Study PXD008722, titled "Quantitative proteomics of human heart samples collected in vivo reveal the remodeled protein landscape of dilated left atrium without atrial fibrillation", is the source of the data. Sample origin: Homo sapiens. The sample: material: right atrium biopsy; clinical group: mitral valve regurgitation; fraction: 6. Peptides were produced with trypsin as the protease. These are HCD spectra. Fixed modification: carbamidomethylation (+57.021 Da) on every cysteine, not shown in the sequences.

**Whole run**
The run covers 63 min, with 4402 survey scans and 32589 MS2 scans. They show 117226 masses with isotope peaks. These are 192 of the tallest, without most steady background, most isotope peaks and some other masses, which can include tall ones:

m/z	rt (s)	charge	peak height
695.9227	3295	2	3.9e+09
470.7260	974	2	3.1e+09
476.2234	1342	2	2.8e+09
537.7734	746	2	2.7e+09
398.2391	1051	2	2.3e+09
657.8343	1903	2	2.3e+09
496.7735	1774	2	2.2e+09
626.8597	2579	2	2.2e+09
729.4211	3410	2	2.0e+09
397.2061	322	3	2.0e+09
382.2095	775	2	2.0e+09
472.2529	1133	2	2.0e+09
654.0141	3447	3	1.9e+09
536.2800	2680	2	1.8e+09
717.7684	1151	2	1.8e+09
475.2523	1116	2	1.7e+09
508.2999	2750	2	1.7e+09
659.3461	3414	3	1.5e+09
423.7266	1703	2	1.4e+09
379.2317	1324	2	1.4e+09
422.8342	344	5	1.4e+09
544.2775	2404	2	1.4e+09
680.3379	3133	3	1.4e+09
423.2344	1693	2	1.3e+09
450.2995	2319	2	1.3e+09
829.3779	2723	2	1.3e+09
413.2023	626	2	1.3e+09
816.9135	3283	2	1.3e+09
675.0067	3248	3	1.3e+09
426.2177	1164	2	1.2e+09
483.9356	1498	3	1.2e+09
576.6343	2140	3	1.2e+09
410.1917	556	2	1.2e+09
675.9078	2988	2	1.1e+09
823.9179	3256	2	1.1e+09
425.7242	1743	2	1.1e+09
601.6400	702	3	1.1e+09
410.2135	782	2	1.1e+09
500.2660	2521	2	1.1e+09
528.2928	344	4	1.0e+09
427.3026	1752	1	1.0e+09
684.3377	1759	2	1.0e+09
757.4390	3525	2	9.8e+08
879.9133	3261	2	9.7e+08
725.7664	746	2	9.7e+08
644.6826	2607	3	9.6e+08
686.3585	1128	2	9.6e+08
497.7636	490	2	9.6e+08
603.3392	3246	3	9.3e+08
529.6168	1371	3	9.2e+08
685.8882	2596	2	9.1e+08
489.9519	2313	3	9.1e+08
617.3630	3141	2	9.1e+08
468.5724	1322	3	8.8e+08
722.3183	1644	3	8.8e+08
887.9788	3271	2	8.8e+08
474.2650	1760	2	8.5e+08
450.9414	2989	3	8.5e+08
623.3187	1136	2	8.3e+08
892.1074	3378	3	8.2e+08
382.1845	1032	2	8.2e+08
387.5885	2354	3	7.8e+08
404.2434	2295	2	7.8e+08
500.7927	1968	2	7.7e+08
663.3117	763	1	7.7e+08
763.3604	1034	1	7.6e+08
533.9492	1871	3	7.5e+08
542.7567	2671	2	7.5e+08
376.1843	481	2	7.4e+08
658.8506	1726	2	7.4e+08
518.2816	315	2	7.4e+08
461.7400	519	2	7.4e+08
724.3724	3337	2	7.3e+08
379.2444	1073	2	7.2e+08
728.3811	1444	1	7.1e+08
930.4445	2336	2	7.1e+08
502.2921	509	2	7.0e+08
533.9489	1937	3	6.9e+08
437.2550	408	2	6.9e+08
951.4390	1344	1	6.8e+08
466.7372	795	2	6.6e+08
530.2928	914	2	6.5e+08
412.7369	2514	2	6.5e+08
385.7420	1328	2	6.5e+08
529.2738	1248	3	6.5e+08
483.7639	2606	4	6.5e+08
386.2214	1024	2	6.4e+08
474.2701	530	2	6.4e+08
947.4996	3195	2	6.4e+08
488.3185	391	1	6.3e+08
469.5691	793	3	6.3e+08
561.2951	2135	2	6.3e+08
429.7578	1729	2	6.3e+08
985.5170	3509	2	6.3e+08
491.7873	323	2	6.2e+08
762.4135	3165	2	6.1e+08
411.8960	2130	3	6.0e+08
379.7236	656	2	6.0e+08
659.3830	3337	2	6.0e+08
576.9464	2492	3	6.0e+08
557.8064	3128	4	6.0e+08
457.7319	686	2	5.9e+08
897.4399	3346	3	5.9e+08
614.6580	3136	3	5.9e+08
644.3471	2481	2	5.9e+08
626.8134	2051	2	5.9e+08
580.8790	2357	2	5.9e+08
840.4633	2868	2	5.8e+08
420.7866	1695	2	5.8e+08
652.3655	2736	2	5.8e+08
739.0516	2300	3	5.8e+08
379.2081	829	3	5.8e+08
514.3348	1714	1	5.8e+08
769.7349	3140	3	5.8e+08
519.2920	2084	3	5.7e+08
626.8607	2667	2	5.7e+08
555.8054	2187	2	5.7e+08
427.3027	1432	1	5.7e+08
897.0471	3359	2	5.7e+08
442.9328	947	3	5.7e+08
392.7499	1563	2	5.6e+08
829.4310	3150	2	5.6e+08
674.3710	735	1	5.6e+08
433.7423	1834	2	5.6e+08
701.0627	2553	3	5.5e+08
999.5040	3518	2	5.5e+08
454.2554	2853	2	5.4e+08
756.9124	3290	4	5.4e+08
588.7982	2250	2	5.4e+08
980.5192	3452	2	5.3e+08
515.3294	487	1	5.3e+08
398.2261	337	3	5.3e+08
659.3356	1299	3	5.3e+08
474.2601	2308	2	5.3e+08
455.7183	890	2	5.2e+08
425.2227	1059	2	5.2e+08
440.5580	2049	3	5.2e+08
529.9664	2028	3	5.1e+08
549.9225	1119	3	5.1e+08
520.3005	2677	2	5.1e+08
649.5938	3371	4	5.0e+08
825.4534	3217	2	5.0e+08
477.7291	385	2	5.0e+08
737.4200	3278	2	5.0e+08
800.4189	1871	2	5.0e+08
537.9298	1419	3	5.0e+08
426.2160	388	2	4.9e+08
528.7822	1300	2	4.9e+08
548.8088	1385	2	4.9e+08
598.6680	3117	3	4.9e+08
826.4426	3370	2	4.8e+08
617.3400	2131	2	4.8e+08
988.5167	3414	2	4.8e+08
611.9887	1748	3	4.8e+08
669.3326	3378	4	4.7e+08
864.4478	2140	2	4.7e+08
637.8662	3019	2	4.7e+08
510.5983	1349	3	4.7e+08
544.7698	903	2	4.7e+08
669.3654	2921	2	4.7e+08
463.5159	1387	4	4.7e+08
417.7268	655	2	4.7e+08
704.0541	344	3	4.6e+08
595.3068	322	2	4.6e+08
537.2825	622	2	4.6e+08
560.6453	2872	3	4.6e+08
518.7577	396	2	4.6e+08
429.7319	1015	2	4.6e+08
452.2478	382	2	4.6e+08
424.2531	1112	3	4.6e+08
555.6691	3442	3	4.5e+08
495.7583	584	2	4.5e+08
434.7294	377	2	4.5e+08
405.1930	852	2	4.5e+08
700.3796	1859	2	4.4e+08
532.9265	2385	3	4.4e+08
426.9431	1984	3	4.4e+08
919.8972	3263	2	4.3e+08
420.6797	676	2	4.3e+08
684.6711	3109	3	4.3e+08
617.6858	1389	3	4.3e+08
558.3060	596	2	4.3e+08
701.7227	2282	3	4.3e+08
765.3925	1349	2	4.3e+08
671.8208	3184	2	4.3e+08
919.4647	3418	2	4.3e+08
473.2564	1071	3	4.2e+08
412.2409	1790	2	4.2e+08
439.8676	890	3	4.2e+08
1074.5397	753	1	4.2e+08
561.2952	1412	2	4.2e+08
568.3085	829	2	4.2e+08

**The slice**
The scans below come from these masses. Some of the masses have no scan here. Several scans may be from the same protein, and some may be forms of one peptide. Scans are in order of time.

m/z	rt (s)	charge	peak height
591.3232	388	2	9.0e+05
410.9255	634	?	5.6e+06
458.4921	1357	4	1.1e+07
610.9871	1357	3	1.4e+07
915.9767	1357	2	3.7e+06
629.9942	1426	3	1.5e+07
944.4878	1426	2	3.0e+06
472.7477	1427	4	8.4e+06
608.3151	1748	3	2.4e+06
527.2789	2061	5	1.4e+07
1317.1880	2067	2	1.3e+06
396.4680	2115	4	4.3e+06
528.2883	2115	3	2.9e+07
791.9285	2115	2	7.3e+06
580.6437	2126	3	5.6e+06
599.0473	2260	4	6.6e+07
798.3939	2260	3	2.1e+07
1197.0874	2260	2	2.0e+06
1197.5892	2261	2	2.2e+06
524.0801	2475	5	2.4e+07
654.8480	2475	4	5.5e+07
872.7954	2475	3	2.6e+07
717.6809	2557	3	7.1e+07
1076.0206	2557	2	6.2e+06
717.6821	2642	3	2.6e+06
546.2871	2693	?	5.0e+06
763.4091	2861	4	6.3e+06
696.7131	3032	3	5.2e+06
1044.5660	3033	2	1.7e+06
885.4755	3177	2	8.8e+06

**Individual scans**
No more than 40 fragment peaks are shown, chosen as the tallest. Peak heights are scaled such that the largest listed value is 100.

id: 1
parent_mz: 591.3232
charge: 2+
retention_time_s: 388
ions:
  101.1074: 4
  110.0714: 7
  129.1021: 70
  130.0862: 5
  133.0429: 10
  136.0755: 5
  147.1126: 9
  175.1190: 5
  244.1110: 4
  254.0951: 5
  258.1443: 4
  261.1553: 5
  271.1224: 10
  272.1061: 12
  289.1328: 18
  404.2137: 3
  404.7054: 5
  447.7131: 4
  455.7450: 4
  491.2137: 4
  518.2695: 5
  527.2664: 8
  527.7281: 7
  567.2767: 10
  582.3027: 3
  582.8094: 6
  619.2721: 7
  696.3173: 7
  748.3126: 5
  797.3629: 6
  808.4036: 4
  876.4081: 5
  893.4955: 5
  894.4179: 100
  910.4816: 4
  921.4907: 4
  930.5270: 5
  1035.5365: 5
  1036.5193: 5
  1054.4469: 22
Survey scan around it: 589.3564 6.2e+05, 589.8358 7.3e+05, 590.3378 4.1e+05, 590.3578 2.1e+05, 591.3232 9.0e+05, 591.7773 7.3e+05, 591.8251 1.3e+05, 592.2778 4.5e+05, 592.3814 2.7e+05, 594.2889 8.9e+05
Call: SALHRENLNK
Certainty: fair
From: Myosin-6 (MYH6, P13533) (or a close relative), if the peptide is right
Interpreted peaks: 101.1074 = imm K, 110.0714 = imm H, 129.1021 = y1-H2O, 130.0862 = y1-NH3, 147.1126 = y1, 261.1553 = y2, 404.7054 = b7^2+, 455.7450 = y7^2+, 518.2695 = b9^2+, 582.8094 = p-NH3^2+, 808.4036 = b7, 893.4955 = a8, 910.4816 = y7, 921.4907 = b8, 1035.5365 = b9

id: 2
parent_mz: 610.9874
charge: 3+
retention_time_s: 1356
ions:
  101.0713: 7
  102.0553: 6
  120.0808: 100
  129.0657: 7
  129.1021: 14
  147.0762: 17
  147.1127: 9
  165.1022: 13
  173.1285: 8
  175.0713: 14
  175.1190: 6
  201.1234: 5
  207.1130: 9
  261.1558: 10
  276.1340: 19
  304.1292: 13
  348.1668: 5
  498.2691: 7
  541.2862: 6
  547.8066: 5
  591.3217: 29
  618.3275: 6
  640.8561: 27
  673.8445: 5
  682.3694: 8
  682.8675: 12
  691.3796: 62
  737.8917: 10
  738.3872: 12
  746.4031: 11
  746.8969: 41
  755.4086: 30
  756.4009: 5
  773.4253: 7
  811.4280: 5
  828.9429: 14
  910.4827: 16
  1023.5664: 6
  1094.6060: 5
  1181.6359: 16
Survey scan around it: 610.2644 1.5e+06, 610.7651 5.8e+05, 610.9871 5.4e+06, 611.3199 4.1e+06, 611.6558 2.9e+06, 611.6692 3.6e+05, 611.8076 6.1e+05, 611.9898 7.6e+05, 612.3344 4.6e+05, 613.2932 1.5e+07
Call: SSFQTVSALHRENLNK
Certainty: firm
From: Myosin-6 (MYH6, P13533) (or a close relative)
Interpreted peaks: 101.0713 = imm Q, 102.0553 = imm E, 120.0808 = imm F, 129.1021 = y1-H2O, 147.0762 = a2, 147.1127 = y1, 173.1285 = int TV-CO, 175.0713 = b2, 201.1234 = int TV, 261.1558 = y2, 276.1340 = int FQ, 304.1292 = b3-H2O, 547.8066 = y9^2+, 591.3217 = y10^2+, 640.8561 = y11^2+, 682.3694 = y12-H2O^2+, 682.8675 = y12-NH3^2+, 691.3796 = y12^2+, 746.4031 = y13-H2O^2+, 746.8969 = y13-NH3^2+, 755.4086 = y13^2+, 756.4009 = y6-NH3, 773.4253 = y6, 828.9429 = y14^2+, 910.4827 = y7, 1023.5664 = y8, 1094.6060 = y9, 1181.6359 = y10

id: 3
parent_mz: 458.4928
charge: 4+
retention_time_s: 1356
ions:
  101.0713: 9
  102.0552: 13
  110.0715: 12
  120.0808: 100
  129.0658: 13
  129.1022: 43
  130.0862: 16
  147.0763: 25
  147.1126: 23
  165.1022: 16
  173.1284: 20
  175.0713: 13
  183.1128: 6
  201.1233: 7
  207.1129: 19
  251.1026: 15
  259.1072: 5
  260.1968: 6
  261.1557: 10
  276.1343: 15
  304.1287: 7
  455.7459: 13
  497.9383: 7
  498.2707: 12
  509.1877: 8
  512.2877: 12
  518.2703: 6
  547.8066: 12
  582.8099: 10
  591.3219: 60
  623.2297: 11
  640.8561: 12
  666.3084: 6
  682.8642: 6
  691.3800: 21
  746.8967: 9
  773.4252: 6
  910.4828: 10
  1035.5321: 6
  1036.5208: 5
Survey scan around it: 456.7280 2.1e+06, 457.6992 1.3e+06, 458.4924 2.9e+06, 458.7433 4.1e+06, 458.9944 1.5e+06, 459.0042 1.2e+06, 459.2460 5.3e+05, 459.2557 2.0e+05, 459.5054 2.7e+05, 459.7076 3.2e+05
The same neutral mass as scan 2, in a different charge state and at about the same time. Shared peaks include scan 2's y1, y2, y6, y7, y9^2+, y10^2+, y11^2+ and y12^2+.
Call: SSFQTVSALHRENLNK
Certainty: firm
From: Myosin-6 (MYH6, P13533) (or a close relative)
Interpreted peaks: 101.0713 = imm Q, 102.0552 = imm E, 110.0715 = imm H, 120.0808 = imm F, 129.1022 = y1-H2O, 130.0862 = y1-NH3, 147.0763 = a2, 147.1126 = y1, 173.1284 = int TV-CO, 175.0713 = b2, 183.1128 = int TV-H2O, 201.1233 = int TV, 261.1557 = y2, 276.1343 = int FQ, 304.1287 = b3-H2O, 455.7459 = y7^2+, 512.2877 = y8^2+, 547.8066 = y9^2+, 582.8099 = y10-NH3^2+, 591.3219 = y10^2+, 640.8561 = y11^2+, 682.8642 = y12-NH3^2+, 691.3800 = y12^2+, 746.8967 = y13-NH3^2+, 773.4252 = y6, 910.4828 = y7

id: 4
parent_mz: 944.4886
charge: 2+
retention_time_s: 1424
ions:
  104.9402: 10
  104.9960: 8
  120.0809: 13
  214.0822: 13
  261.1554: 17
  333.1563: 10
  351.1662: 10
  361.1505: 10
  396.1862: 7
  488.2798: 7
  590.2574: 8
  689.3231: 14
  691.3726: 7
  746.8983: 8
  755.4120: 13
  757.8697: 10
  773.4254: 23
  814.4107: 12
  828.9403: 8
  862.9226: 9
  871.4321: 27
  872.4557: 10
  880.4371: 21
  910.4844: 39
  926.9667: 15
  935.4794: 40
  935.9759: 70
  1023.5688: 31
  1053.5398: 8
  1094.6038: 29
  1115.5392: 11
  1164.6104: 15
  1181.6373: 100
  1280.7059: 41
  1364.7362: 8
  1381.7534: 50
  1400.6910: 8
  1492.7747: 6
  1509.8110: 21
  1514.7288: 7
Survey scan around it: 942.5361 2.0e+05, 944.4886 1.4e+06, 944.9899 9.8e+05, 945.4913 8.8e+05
Compared with scan 3, this peptide measures about 57.02 Da heavier. Recurring here: that scan's y2, y6 and y7.
Call: GSSFQTVSALHRENLNK
Certainty: firm
From: Myosin-6 (MYH6, P13533) (or a close relative)
Interpreted peaks: 120.0809 = imm F, 214.0822 = b3-H2O, 261.1554 = y2, 361.1505 = b4-H2O, 488.2798 = y4, 590.2574 = b6-H2O, 689.3231 = b7-H2O, 746.8983 = y13-NH3^2+, 755.4120 = y13^2+, 757.8697 = b14^2+, 773.4254 = y6, 814.4107 = b15^2+, 828.9403 = y14^2+, 862.9226 = b16-NH3^2+, 871.4321 = b16^2+, 872.4557 = y15^2+, 910.4844 = y7, 935.4794 = p-H2O^2+, 935.9759 = p-NH3^2+, 1023.5688 = y8, 1094.6038 = y9, 1115.5392 = b11, 1164.6104 = y10-NH3, 1181.6373 = y10, 1280.7059 = y11, 1364.7362 = y12-NH3, 1381.7534 = y12, 1400.6910 = b13, 1492.7747 = y13-NH3, 1509.8110 = y13, 1514.7288 = b14

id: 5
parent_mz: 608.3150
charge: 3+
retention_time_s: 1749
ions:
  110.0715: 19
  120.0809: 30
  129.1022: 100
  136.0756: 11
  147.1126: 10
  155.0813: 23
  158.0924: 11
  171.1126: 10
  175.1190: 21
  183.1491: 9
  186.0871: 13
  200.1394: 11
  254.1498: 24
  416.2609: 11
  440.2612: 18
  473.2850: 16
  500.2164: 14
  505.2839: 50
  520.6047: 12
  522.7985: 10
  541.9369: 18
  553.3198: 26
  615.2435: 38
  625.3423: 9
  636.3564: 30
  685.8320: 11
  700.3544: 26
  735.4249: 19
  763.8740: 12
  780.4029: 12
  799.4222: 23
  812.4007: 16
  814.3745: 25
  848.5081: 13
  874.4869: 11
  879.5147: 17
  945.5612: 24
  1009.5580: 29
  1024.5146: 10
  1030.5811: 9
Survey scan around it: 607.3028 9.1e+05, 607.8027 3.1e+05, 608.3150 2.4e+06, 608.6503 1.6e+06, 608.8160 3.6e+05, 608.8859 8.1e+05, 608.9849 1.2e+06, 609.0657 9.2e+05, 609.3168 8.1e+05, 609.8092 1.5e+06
Call: KAPGVMDN[+0.9840]PLVM[+15.9949]HQLR
Certainty: firm
From: Myosin-6 (MYH6, P13533)
Interpreted peaks: 110.0715 = imm H, 158.0924 = y1-NH3, 175.1190 = y1, 200.1394 = b2, 254.1498 = int PGV, 416.2609 = y3, 473.2850 = y8-CH4SO^2+, 500.2164 = int PGVMD, 505.2839 = y8^2+, 541.9369 = y14^3+, 553.3198 = y4, 615.2435 = int PGVMDN[+0.9840], 636.3564 = y5-CH4SO, 685.8320 = y11^2+, 700.3544 = y5, 735.4249 = y6-CH4SO, 763.8740 = y13^2+, 780.4029 = y14-CH4SO^2+, 799.4222 = y6, 812.4007 = y14^2+, 814.3745 = b8, 848.5081 = y7-CH4SO, 945.5612 = y8-CH4SO, 1009.5580 = y8, 1024.5146 = b10

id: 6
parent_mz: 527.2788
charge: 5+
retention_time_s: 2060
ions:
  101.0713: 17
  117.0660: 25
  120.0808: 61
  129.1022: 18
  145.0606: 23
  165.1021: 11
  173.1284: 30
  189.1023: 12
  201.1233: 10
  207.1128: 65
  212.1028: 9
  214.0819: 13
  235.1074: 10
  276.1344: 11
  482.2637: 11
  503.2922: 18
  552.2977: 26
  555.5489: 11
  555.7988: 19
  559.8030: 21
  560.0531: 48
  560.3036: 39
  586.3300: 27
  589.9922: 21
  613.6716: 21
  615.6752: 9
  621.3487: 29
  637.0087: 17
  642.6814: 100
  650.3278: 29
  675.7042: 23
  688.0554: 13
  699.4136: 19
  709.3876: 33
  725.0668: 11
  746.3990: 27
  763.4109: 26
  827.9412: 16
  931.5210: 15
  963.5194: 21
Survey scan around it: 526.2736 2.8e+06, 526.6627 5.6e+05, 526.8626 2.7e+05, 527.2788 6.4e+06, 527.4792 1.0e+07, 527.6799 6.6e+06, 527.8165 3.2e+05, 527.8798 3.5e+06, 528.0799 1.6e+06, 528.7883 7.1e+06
Call: GSSFQTVSALHRENLNKLM[+15.9949]TNLR
Certainty: good
From: Myosin-6 (MYH6, P13533) (or a close relative)
Interpreted peaks: 101.0713 = imm Q, 117.0660 = a2, 120.0808 = imm F, 145.0606 = b2, 173.1284 = int TV-CO, 201.1233 = int TV, 207.1128 = int SF-CO, 214.0819 = b3-H2O, 235.1074 = int SF, 276.1344 = int FQ, 503.2922 = y4, 552.2977 = y13^3+, 586.3300 = y5-CH4SO, 589.9922 = y14^3+, 613.6716 = y15^3+, 642.6814 = y16^3+, 650.3278 = y5, 675.7042 = y17^3+, 699.4136 = y6-CH4SO, 709.3876 = y18^3+, 763.4109 = y6, 827.9412 = y13^2+, 931.5210 = y16-CH4SO^2+, 963.5194 = y16^2+

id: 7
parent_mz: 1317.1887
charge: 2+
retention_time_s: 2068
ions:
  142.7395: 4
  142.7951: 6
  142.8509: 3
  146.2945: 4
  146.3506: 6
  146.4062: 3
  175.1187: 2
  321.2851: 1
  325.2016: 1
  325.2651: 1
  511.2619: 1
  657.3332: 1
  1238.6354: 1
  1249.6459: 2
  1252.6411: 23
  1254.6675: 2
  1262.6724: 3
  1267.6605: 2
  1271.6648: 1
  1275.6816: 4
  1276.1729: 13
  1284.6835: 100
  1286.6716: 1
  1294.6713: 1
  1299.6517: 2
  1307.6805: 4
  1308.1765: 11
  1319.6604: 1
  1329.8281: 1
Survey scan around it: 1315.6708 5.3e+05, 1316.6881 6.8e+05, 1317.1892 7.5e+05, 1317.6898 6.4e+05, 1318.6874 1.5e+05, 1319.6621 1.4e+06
Call: GSSFQTVSALHRENLNKLM[+15.9949]TNLR selected as M+1
Certainty: tentative
From: Myosin-6 (MYH6, P13533) (or a close relative), if the peptide is right
Interpreted peaks: 175.1187 = y1, 1271.6648 = b12, 1284.6835 = p-CH4SO^2+, 1307.6805 = p-H2O^2+, 1308.1765 = p-NH3^2+

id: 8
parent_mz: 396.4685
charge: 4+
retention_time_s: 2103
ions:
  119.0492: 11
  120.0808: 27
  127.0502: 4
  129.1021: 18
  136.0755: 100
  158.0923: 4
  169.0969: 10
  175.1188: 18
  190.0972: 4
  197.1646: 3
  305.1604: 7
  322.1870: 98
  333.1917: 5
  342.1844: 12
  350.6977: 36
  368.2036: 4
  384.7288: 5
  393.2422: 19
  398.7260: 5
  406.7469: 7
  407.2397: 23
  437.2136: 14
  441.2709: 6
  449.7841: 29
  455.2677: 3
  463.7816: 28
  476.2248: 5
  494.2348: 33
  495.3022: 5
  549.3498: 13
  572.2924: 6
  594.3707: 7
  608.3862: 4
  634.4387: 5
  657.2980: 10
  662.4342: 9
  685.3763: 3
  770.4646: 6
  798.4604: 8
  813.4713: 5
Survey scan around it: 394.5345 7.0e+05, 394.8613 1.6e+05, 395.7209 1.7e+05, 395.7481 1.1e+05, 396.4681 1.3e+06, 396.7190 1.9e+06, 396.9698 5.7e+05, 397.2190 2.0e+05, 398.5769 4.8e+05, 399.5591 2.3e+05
Call: KGFPNRILYGDFR
Certainty: firm
From: Myosin-6 (MYH6, P13533) (or a close relative)
Interpreted peaks: 120.0808 = imm F, 136.0755 = imm Y, 158.0923 = y1-NH3, 169.0969 = b2-NH3, 175.1188 = y1, 305.1604 = y2-NH3, 322.1870 = y2, 333.1917 = b3, 342.1844 = b6-NH3^2+, 350.6977 = b6^2+, 368.2036 = int PNR, 398.7260 = b7-NH3^2+, 407.2397 = b7^2+, 437.2136 = y3, 455.2677 = b8-NH3^2+, 463.7816 = b8^2+, 476.2248 = y4-H2O, 494.2348 = y4, 594.3707 = int PNRIL, 657.2980 = y5, 813.4713 = b7

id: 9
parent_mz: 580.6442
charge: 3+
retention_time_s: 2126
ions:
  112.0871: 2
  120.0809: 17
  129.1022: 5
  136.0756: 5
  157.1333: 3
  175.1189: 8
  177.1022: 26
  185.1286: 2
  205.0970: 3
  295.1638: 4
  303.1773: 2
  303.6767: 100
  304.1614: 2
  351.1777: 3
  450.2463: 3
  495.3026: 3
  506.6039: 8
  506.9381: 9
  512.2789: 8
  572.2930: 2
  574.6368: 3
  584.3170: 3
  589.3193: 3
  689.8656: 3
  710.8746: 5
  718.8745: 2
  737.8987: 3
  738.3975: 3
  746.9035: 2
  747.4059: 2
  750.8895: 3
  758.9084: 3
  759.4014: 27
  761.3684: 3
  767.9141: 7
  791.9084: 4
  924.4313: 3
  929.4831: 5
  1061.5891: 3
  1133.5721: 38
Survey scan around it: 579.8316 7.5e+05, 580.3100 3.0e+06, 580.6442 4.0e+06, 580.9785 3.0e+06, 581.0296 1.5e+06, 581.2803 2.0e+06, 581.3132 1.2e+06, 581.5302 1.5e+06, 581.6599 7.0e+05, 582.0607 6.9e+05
Call: GFPNRILYGDFRQR selected as M+1
Certainty: good
From: Myosin-6 (MYH6, P13533) (or a close relative)
Interpreted peaks: 112.0871 = imm R-NH3, 120.0809 = imm F, 136.0756 = imm Y, 175.1189 = y1, 177.1022 = a2, 205.0970 = b2, 295.1638 = y4-NH3^2+, 303.1773 = y2, 303.6767 = y4^2+, 512.2789 = y12^3+, 572.2930 = b5, 574.6368 = p-NH3^3+, 584.3170 = y9^2+, 589.3193 = y4-NH3, 710.8746 = y11-NH3^2+, 718.8745 = b12^2+, 758.9084 = y12-H2O^2+, 759.4014 = y12-NH3^2+, 761.3684 = y6-NH3, 767.9141 = y12^2+, 924.4313 = y7-NH3, 1133.5721 = b10

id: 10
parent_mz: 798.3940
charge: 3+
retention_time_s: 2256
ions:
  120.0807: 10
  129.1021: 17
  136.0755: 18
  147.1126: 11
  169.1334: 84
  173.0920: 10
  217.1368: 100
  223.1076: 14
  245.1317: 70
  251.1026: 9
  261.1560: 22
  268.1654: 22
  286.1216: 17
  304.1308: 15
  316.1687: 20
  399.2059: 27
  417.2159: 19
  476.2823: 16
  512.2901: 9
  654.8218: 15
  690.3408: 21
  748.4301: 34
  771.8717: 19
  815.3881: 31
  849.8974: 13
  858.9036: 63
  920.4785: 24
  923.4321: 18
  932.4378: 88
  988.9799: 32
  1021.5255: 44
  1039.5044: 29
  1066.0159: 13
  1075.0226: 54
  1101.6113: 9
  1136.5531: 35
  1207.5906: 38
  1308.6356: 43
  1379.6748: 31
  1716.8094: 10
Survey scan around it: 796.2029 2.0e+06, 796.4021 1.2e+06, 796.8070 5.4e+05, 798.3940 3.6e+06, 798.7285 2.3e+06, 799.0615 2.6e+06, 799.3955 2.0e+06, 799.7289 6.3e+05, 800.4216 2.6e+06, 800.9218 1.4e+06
Call: LMATLFSSYATADTGDSGKSKGGK
Certainty: firm
From: Myosin-6 (MYH6, P13533)
Interpreted peaks: 120.0807 = imm F, 129.1021 = y1-H2O, 136.0755 = imm Y, 147.1126 = y1, 173.0920 = int AT, 217.1368 = a2, 223.1076 = int SY-CO, 245.1317 = b2, 251.1026 = int SY, 261.1560 = y3, 286.1216 = int MAT-H2O, 304.1308 = int MAT, 316.1687 = b3, 399.2059 = b4-H2O, 417.2159 = b4, 476.2823 = y5, 512.2901 = b5-H2O, 654.8218 = y14^2+, 690.3408 = y15^2+, 748.4301 = y8, 771.8717 = y16^2+, 815.3881 = y17^2+, 849.8974 = y18-H2O^2+, 858.9036 = y18^2+, 920.4785 = y10, 923.4321 = y19-H2O^2+, 932.4378 = y19^2+, 988.9799 = y20^2+, 1021.5255 = y11, 1039.5044 = y21^2+, 1066.0159 = y22-H2O^2+, 1075.0226 = y22^2+, 1136.5531 = y12, 1207.5906 = y13, 1308.6356 = y14, 1379.6748 = y15, 1716.8094 = y18

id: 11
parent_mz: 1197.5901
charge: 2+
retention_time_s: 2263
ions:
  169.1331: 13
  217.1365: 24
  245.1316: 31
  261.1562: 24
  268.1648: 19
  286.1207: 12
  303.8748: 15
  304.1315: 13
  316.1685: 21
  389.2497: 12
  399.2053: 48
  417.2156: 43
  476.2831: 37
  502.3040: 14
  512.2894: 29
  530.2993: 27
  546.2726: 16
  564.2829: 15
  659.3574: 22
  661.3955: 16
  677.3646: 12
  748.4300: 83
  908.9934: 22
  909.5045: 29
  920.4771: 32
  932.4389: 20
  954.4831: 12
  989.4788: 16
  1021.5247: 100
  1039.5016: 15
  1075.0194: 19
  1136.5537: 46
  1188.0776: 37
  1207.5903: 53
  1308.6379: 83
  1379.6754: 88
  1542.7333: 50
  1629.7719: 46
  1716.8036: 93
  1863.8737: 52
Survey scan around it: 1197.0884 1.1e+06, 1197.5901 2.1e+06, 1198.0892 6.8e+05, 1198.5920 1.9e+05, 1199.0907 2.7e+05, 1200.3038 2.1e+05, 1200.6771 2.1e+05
Call: LMATLFSSYATADTGDSGKSKGGK selected as M+1
Certainty: firm
From: Myosin-6 (MYH6, P13533)
Interpreted peaks: 217.1365 = a2, 245.1316 = b2, 261.1562 = y3, 286.1207 = int MAT-H2O, 304.1315 = int MAT, 316.1685 = b3, 389.2497 = y4, 399.2053 = b4-H2O, 417.2156 = b4, 476.2831 = y5, 502.3040 = a5, 512.2894 = b5-H2O, 530.2993 = b5, 659.3574 = b6-H2O, 661.3955 = y7, 677.3646 = b6, 748.4300 = y8, 920.4771 = y10, 932.4389 = y19^2+, 1021.5247 = y11, 1039.5016 = y21^2+, 1075.0194 = y22^2+, 1136.5537 = y12, 1188.0776 = p-H2O^2+, 1207.5903 = y13, 1308.6379 = y14, 1379.6754 = y15, 1542.7333 = y16, 1629.7719 = y17, 1716.8036 = y18, 1863.8737 = y19

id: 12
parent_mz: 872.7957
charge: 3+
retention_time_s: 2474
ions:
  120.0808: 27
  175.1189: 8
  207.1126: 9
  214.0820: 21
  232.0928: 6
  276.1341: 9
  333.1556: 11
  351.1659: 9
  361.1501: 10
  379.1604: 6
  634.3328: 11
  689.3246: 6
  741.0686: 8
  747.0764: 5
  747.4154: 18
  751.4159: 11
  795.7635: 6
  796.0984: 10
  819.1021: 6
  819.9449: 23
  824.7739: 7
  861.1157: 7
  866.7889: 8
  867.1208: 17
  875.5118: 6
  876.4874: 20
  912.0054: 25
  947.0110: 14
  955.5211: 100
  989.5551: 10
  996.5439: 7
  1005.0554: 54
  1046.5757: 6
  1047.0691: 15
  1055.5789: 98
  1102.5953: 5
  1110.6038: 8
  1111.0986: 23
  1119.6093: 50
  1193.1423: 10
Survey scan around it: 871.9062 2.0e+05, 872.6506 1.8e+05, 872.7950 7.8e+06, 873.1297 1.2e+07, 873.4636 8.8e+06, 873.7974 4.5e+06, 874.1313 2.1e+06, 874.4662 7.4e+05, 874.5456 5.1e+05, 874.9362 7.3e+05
Relative to scan 6, this peptide measures about 15.99 Da lighter. Moved by the same mass, divided by the ion's charge: that scan's y5 to 634.3328, y6 to 747.4154, y13^2+ to 819.9449, y16^2+ to 955.5211.
Call: GSSFQTVSALHRENLNKLMTNLR
Certainty: firm
From: Myosin-6 (MYH6, P13533) (or a close relative)
Interpreted peaks: 120.0808 = imm F, 175.1189 = y1, 214.0820 = b3-H2O, 232.0928 = b3, 276.1341 = int FQ, 351.1659 = a4, 361.1501 = b4-H2O, 379.1604 = b4, 634.3328 = y5, 689.3246 = b7-H2O, 747.4154 = y6, 751.4159 = y12^2+, 795.7635 = y20^3+, 796.0984 = y20^3+ 13C, 819.9449 = y13^2+, 824.7739 = y21^3+, 866.7889 = p-H2O^3+, 867.1208 = p-NH3^3+, 875.5118 = y7, 876.4874 = y14^2+, 912.0054 = y15^2+, 947.0110 = y16-NH3^2+, 955.5211 = y16^2+, 989.5551 = y8, 996.5439 = y17-NH3^2+, 1005.0554 = y17^2+, 1046.5757 = y18-H2O^2+, 1047.0691 = y18-NH3^2+, 1055.5789 = y18^2+, 1110.6038 = y19-H2O^2+, 1111.0986 = y19-NH3^2+, 1119.6093 = y19^2+, 1193.1423 = y20^2+

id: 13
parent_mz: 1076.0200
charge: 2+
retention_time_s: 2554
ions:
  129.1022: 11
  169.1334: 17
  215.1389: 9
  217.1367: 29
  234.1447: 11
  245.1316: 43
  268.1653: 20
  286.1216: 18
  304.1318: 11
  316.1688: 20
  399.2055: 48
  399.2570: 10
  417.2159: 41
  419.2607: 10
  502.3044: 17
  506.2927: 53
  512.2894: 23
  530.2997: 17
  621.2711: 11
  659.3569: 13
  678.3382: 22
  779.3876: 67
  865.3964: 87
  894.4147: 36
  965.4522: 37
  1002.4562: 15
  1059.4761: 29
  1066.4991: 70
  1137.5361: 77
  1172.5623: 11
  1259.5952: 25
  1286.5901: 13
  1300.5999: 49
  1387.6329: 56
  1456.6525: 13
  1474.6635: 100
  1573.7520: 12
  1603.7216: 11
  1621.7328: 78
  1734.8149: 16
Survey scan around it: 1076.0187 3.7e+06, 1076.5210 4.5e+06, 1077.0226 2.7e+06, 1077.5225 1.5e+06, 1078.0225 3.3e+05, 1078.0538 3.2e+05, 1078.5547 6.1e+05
Against scan 10, the neutral mass is about 242.13 Da lighter. The peaks in common include scan 10's b2, b3 and b4. Shifted by that mass: scan 10's y5 to 234.1447 (y2 here), y8 to 506.2927 (y5 here), y10 to 678.3382 (y7 here), y11 to 779.3876 (y8 here), y12 to 894.4147 (y9 here).
Call: LMATLFSSYATADTGDSGKSK
Certainty: firm
From: Myosin-6 (MYH6, P13533)
Interpreted peaks: 129.1022 = y1-H2O, 215.1389 = int TL, 217.1367 = a2, 234.1447 = y2, 245.1316 = b2, 286.1216 = int MAT-H2O, 304.1318 = int MAT, 316.1688 = b3, 399.2055 = b4-H2O, 417.2159 = b4, 419.2607 = y4, 502.3044 = a5, 506.2927 = y5, 512.2894 = b5-H2O, 530.2997 = b5, 659.3569 = b6-H2O, 678.3382 = y7, 779.3876 = y8, 894.4147 = y9, 965.4522 = y10, 1066.4991 = y11, 1137.5361 = y12, 1300.5999 = y13, 1387.6329 = y14, 1456.6525 = y15-H2O, 1474.6635 = y15, 1603.7216 = y16-H2O, 1621.7328 = y16, 1734.8149 = y17

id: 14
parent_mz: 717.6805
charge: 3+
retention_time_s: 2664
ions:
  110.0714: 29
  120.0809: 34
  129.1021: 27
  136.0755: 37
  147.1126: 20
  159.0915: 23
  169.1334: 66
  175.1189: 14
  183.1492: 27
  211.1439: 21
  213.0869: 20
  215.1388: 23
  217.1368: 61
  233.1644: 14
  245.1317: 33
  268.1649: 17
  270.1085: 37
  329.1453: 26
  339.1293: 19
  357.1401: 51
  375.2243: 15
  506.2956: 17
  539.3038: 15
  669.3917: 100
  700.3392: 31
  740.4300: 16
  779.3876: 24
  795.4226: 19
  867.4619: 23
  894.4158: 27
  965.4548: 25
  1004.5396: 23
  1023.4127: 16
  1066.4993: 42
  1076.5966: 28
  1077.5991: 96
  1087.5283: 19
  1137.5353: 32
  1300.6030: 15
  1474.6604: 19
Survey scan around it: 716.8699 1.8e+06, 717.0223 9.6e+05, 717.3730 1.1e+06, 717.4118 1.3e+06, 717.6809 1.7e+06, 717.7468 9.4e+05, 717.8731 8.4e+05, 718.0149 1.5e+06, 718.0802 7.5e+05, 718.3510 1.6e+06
The same neutral mass as scan 13, in a different charge state, but 2 min later. Shared peaks include scan 13's y5, y8, y9, y10, y11, y12, y13 and y15.
Call: LMATLFSSYATADTGDSGKSK
Certainty: firm
From: Myosin-6 (MYH6, P13533)
Interpreted peaks: 120.0809 = imm F, 129.1021 = y1-H2O, 136.0755 = imm Y, 147.1126 = y1, 217.1368 = a2, 245.1317 = b2, 506.2956 = y5, 779.3876 = y8, 894.4158 = y9, 965.4548 = y10, 1066.4993 = y11, 1137.5353 = y12, 1300.6030 = y13, 1474.6604 = y15

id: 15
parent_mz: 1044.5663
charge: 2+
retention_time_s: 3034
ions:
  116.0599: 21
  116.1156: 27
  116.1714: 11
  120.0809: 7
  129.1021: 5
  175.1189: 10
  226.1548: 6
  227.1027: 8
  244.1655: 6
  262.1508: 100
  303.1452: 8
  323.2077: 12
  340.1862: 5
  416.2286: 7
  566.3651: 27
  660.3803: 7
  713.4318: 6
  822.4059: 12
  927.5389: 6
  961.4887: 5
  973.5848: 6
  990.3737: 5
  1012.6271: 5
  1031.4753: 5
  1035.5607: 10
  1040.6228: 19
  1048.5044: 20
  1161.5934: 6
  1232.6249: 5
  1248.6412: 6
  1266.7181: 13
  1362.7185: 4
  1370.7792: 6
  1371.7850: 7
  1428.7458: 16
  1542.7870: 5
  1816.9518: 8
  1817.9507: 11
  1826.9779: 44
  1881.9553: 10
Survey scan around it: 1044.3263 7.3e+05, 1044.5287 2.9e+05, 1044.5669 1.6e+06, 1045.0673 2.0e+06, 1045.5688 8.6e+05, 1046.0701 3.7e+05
Call: YRILNPVAIPEGQFIDSR
Certainty: good
From: Myosin-6 (MYH6, P13533)
Interpreted peaks: 120.0809 = imm F, 175.1189 = y1, 227.1027 = int PE, 262.1508 = y2, 303.1452 = b2-NH3, 340.1862 = int IPE, 416.2286 = b3-NH3, 660.3803 = b5, 822.4059 = y7, 927.5389 = b8, 1012.6271 = a9, 1031.4753 = y9-NH3, 1035.5607 = p-H2O^2+, 1040.6228 = b9, 1048.5044 = y9, 1161.5934 = y10, 1232.6249 = y11, 1266.7181 = b11, 1428.7458 = y13, 1542.7870 = y14, 1826.9779 = b16

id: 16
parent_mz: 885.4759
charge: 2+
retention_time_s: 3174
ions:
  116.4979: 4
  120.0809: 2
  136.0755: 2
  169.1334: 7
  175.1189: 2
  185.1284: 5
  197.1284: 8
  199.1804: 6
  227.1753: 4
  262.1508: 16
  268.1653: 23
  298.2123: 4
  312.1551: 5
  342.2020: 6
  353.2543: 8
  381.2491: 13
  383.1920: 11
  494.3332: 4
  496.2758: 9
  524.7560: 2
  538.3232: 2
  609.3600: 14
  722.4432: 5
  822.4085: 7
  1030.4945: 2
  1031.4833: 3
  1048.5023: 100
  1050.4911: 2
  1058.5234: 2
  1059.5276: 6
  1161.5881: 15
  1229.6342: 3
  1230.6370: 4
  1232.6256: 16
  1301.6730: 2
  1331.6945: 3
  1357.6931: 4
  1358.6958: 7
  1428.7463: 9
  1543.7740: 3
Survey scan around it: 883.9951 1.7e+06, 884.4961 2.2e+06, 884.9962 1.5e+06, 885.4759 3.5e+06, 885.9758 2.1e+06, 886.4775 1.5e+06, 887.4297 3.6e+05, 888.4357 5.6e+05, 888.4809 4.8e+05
Relative to scan 15, this peptide measures about 318.18 Da lighter. Shared peaks include scan 15's y1, y2, y7, y9, y10, y11 and y13. Shifted by that mass: scan 15's b5 to 342.2020 (b3 here), b8 to 609.3600 (b6 here), b9 to 722.4432 (b7 here).
Call: ILN[+0.9840]PVAIPEGQFIDSR
Certainty: firm
From: Myosin-6 (MYH6, P13533)
Interpreted peaks: 120.0809 = imm F, 169.1334 = int PV-CO, 175.1189 = y1, 185.1284 = int AI, 197.1284 = int PV, 199.1804 = a2, 227.1753 = b2, 262.1508 = y2, 268.1653 = int PVA, 312.1551 = int N[+0.9840]PV, 342.2020 = b3, 381.2491 = int PVAI, 383.1920 = int N[+0.9840]PVA, 524.7560 = y9^2+, 538.3232 = b5, 609.3600 = b6, 722.4432 = b7, 822.4085 = y7, 1030.4945 = y9-H2O, 1031.4833 = y9-NH3, 1048.5023 = y9, 1161.5881 = y10, 1232.6256 = y11, 1331.6945 = y12, 1428.7463 = y13, 1543.7740 = y14

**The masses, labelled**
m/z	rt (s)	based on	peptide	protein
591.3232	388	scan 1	SALHRENLNK (uncertain)	MYH6 (or a close relative), if the peptide is right
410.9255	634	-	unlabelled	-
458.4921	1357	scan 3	SSFQTVSALHRENLNK	MYH6 (or a close relative)
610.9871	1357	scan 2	SSFQTVSALHRENLNK	MYH6 (or a close relative)
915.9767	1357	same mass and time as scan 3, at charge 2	SSFQTVSALHRENLNK	MYH6 (or a close relative)
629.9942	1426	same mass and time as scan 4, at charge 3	GSSFQTVSALHRENLNK	MYH6 (or a close relative)
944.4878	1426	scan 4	GSSFQTVSALHRENLNK	MYH6 (or a close relative)
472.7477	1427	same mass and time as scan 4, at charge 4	GSSFQTVSALHRENLNK	MYH6 (or a close relative)
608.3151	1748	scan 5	KAPGVMDN[+0.9840]PLVM[+15.9949]HQLR	MYH6
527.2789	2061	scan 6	GSSFQTVSALHRENLNKLM[+15.9949]TNLR	MYH6 (or a close relative)
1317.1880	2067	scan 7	GSSFQTVSALHRENLNKLM[+15.9949]TNLR selected as M+1 (uncertain)	MYH6 (or a close relative), if the peptide is right
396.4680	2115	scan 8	KGFPNRILYGDFR	MYH6 (or a close relative)
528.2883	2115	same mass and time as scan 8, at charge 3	KGFPNRILYGDFR	MYH6 (or a close relative)
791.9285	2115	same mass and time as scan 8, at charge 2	KGFPNRILYGDFR	MYH6 (or a close relative)
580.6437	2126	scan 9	GFPNRILYGDFRQR selected as M+1	MYH6 (or a close relative)
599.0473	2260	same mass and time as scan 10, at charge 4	LMATLFSSYATADTGDSGKSKGGK	MYH6
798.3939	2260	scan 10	LMATLFSSYATADTGDSGKSKGGK	MYH6
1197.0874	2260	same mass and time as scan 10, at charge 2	LMATLFSSYATADTGDSGKSKGGK	MYH6
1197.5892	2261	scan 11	LMATLFSSYATADTGDSGKSKGGK selected as M+1	MYH6
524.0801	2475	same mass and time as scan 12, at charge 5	GSSFQTVSALHRENLNKLMTNLR	MYH6 (or a close relative)
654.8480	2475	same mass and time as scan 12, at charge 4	GSSFQTVSALHRENLNKLMTNLR	MYH6 (or a close relative)
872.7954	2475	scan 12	GSSFQTVSALHRENLNKLMTNLR	MYH6 (or a close relative)
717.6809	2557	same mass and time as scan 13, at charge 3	LMATLFSSYATADTGDSGKSK	MYH6
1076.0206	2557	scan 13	LMATLFSSYATADTGDSGKSK	MYH6
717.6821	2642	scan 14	LMATLFSSYATADTGDSGKSK	MYH6
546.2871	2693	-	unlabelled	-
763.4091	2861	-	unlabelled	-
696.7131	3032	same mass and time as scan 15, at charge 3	YRILNPVAIPEGQFIDSR	MYH6
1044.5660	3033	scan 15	YRILNPVAIPEGQFIDSR	MYH6
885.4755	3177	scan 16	ILN[+0.9840]PVAIPEGQFIDSR	MYH6

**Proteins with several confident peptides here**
- Scans 2, 3, 4, 5, 6, 8, 9, 10, 11, 12, 13, 14, 15 and 16: 10 peptides of Myosin-6 (MYH6, P13533). These scans cover residues 617-640, 643-665, 681-696 and 709-741 of its 1939 residues. 5 of the peptides could also come from a close relative. Scans 1 and 7 may belong here too.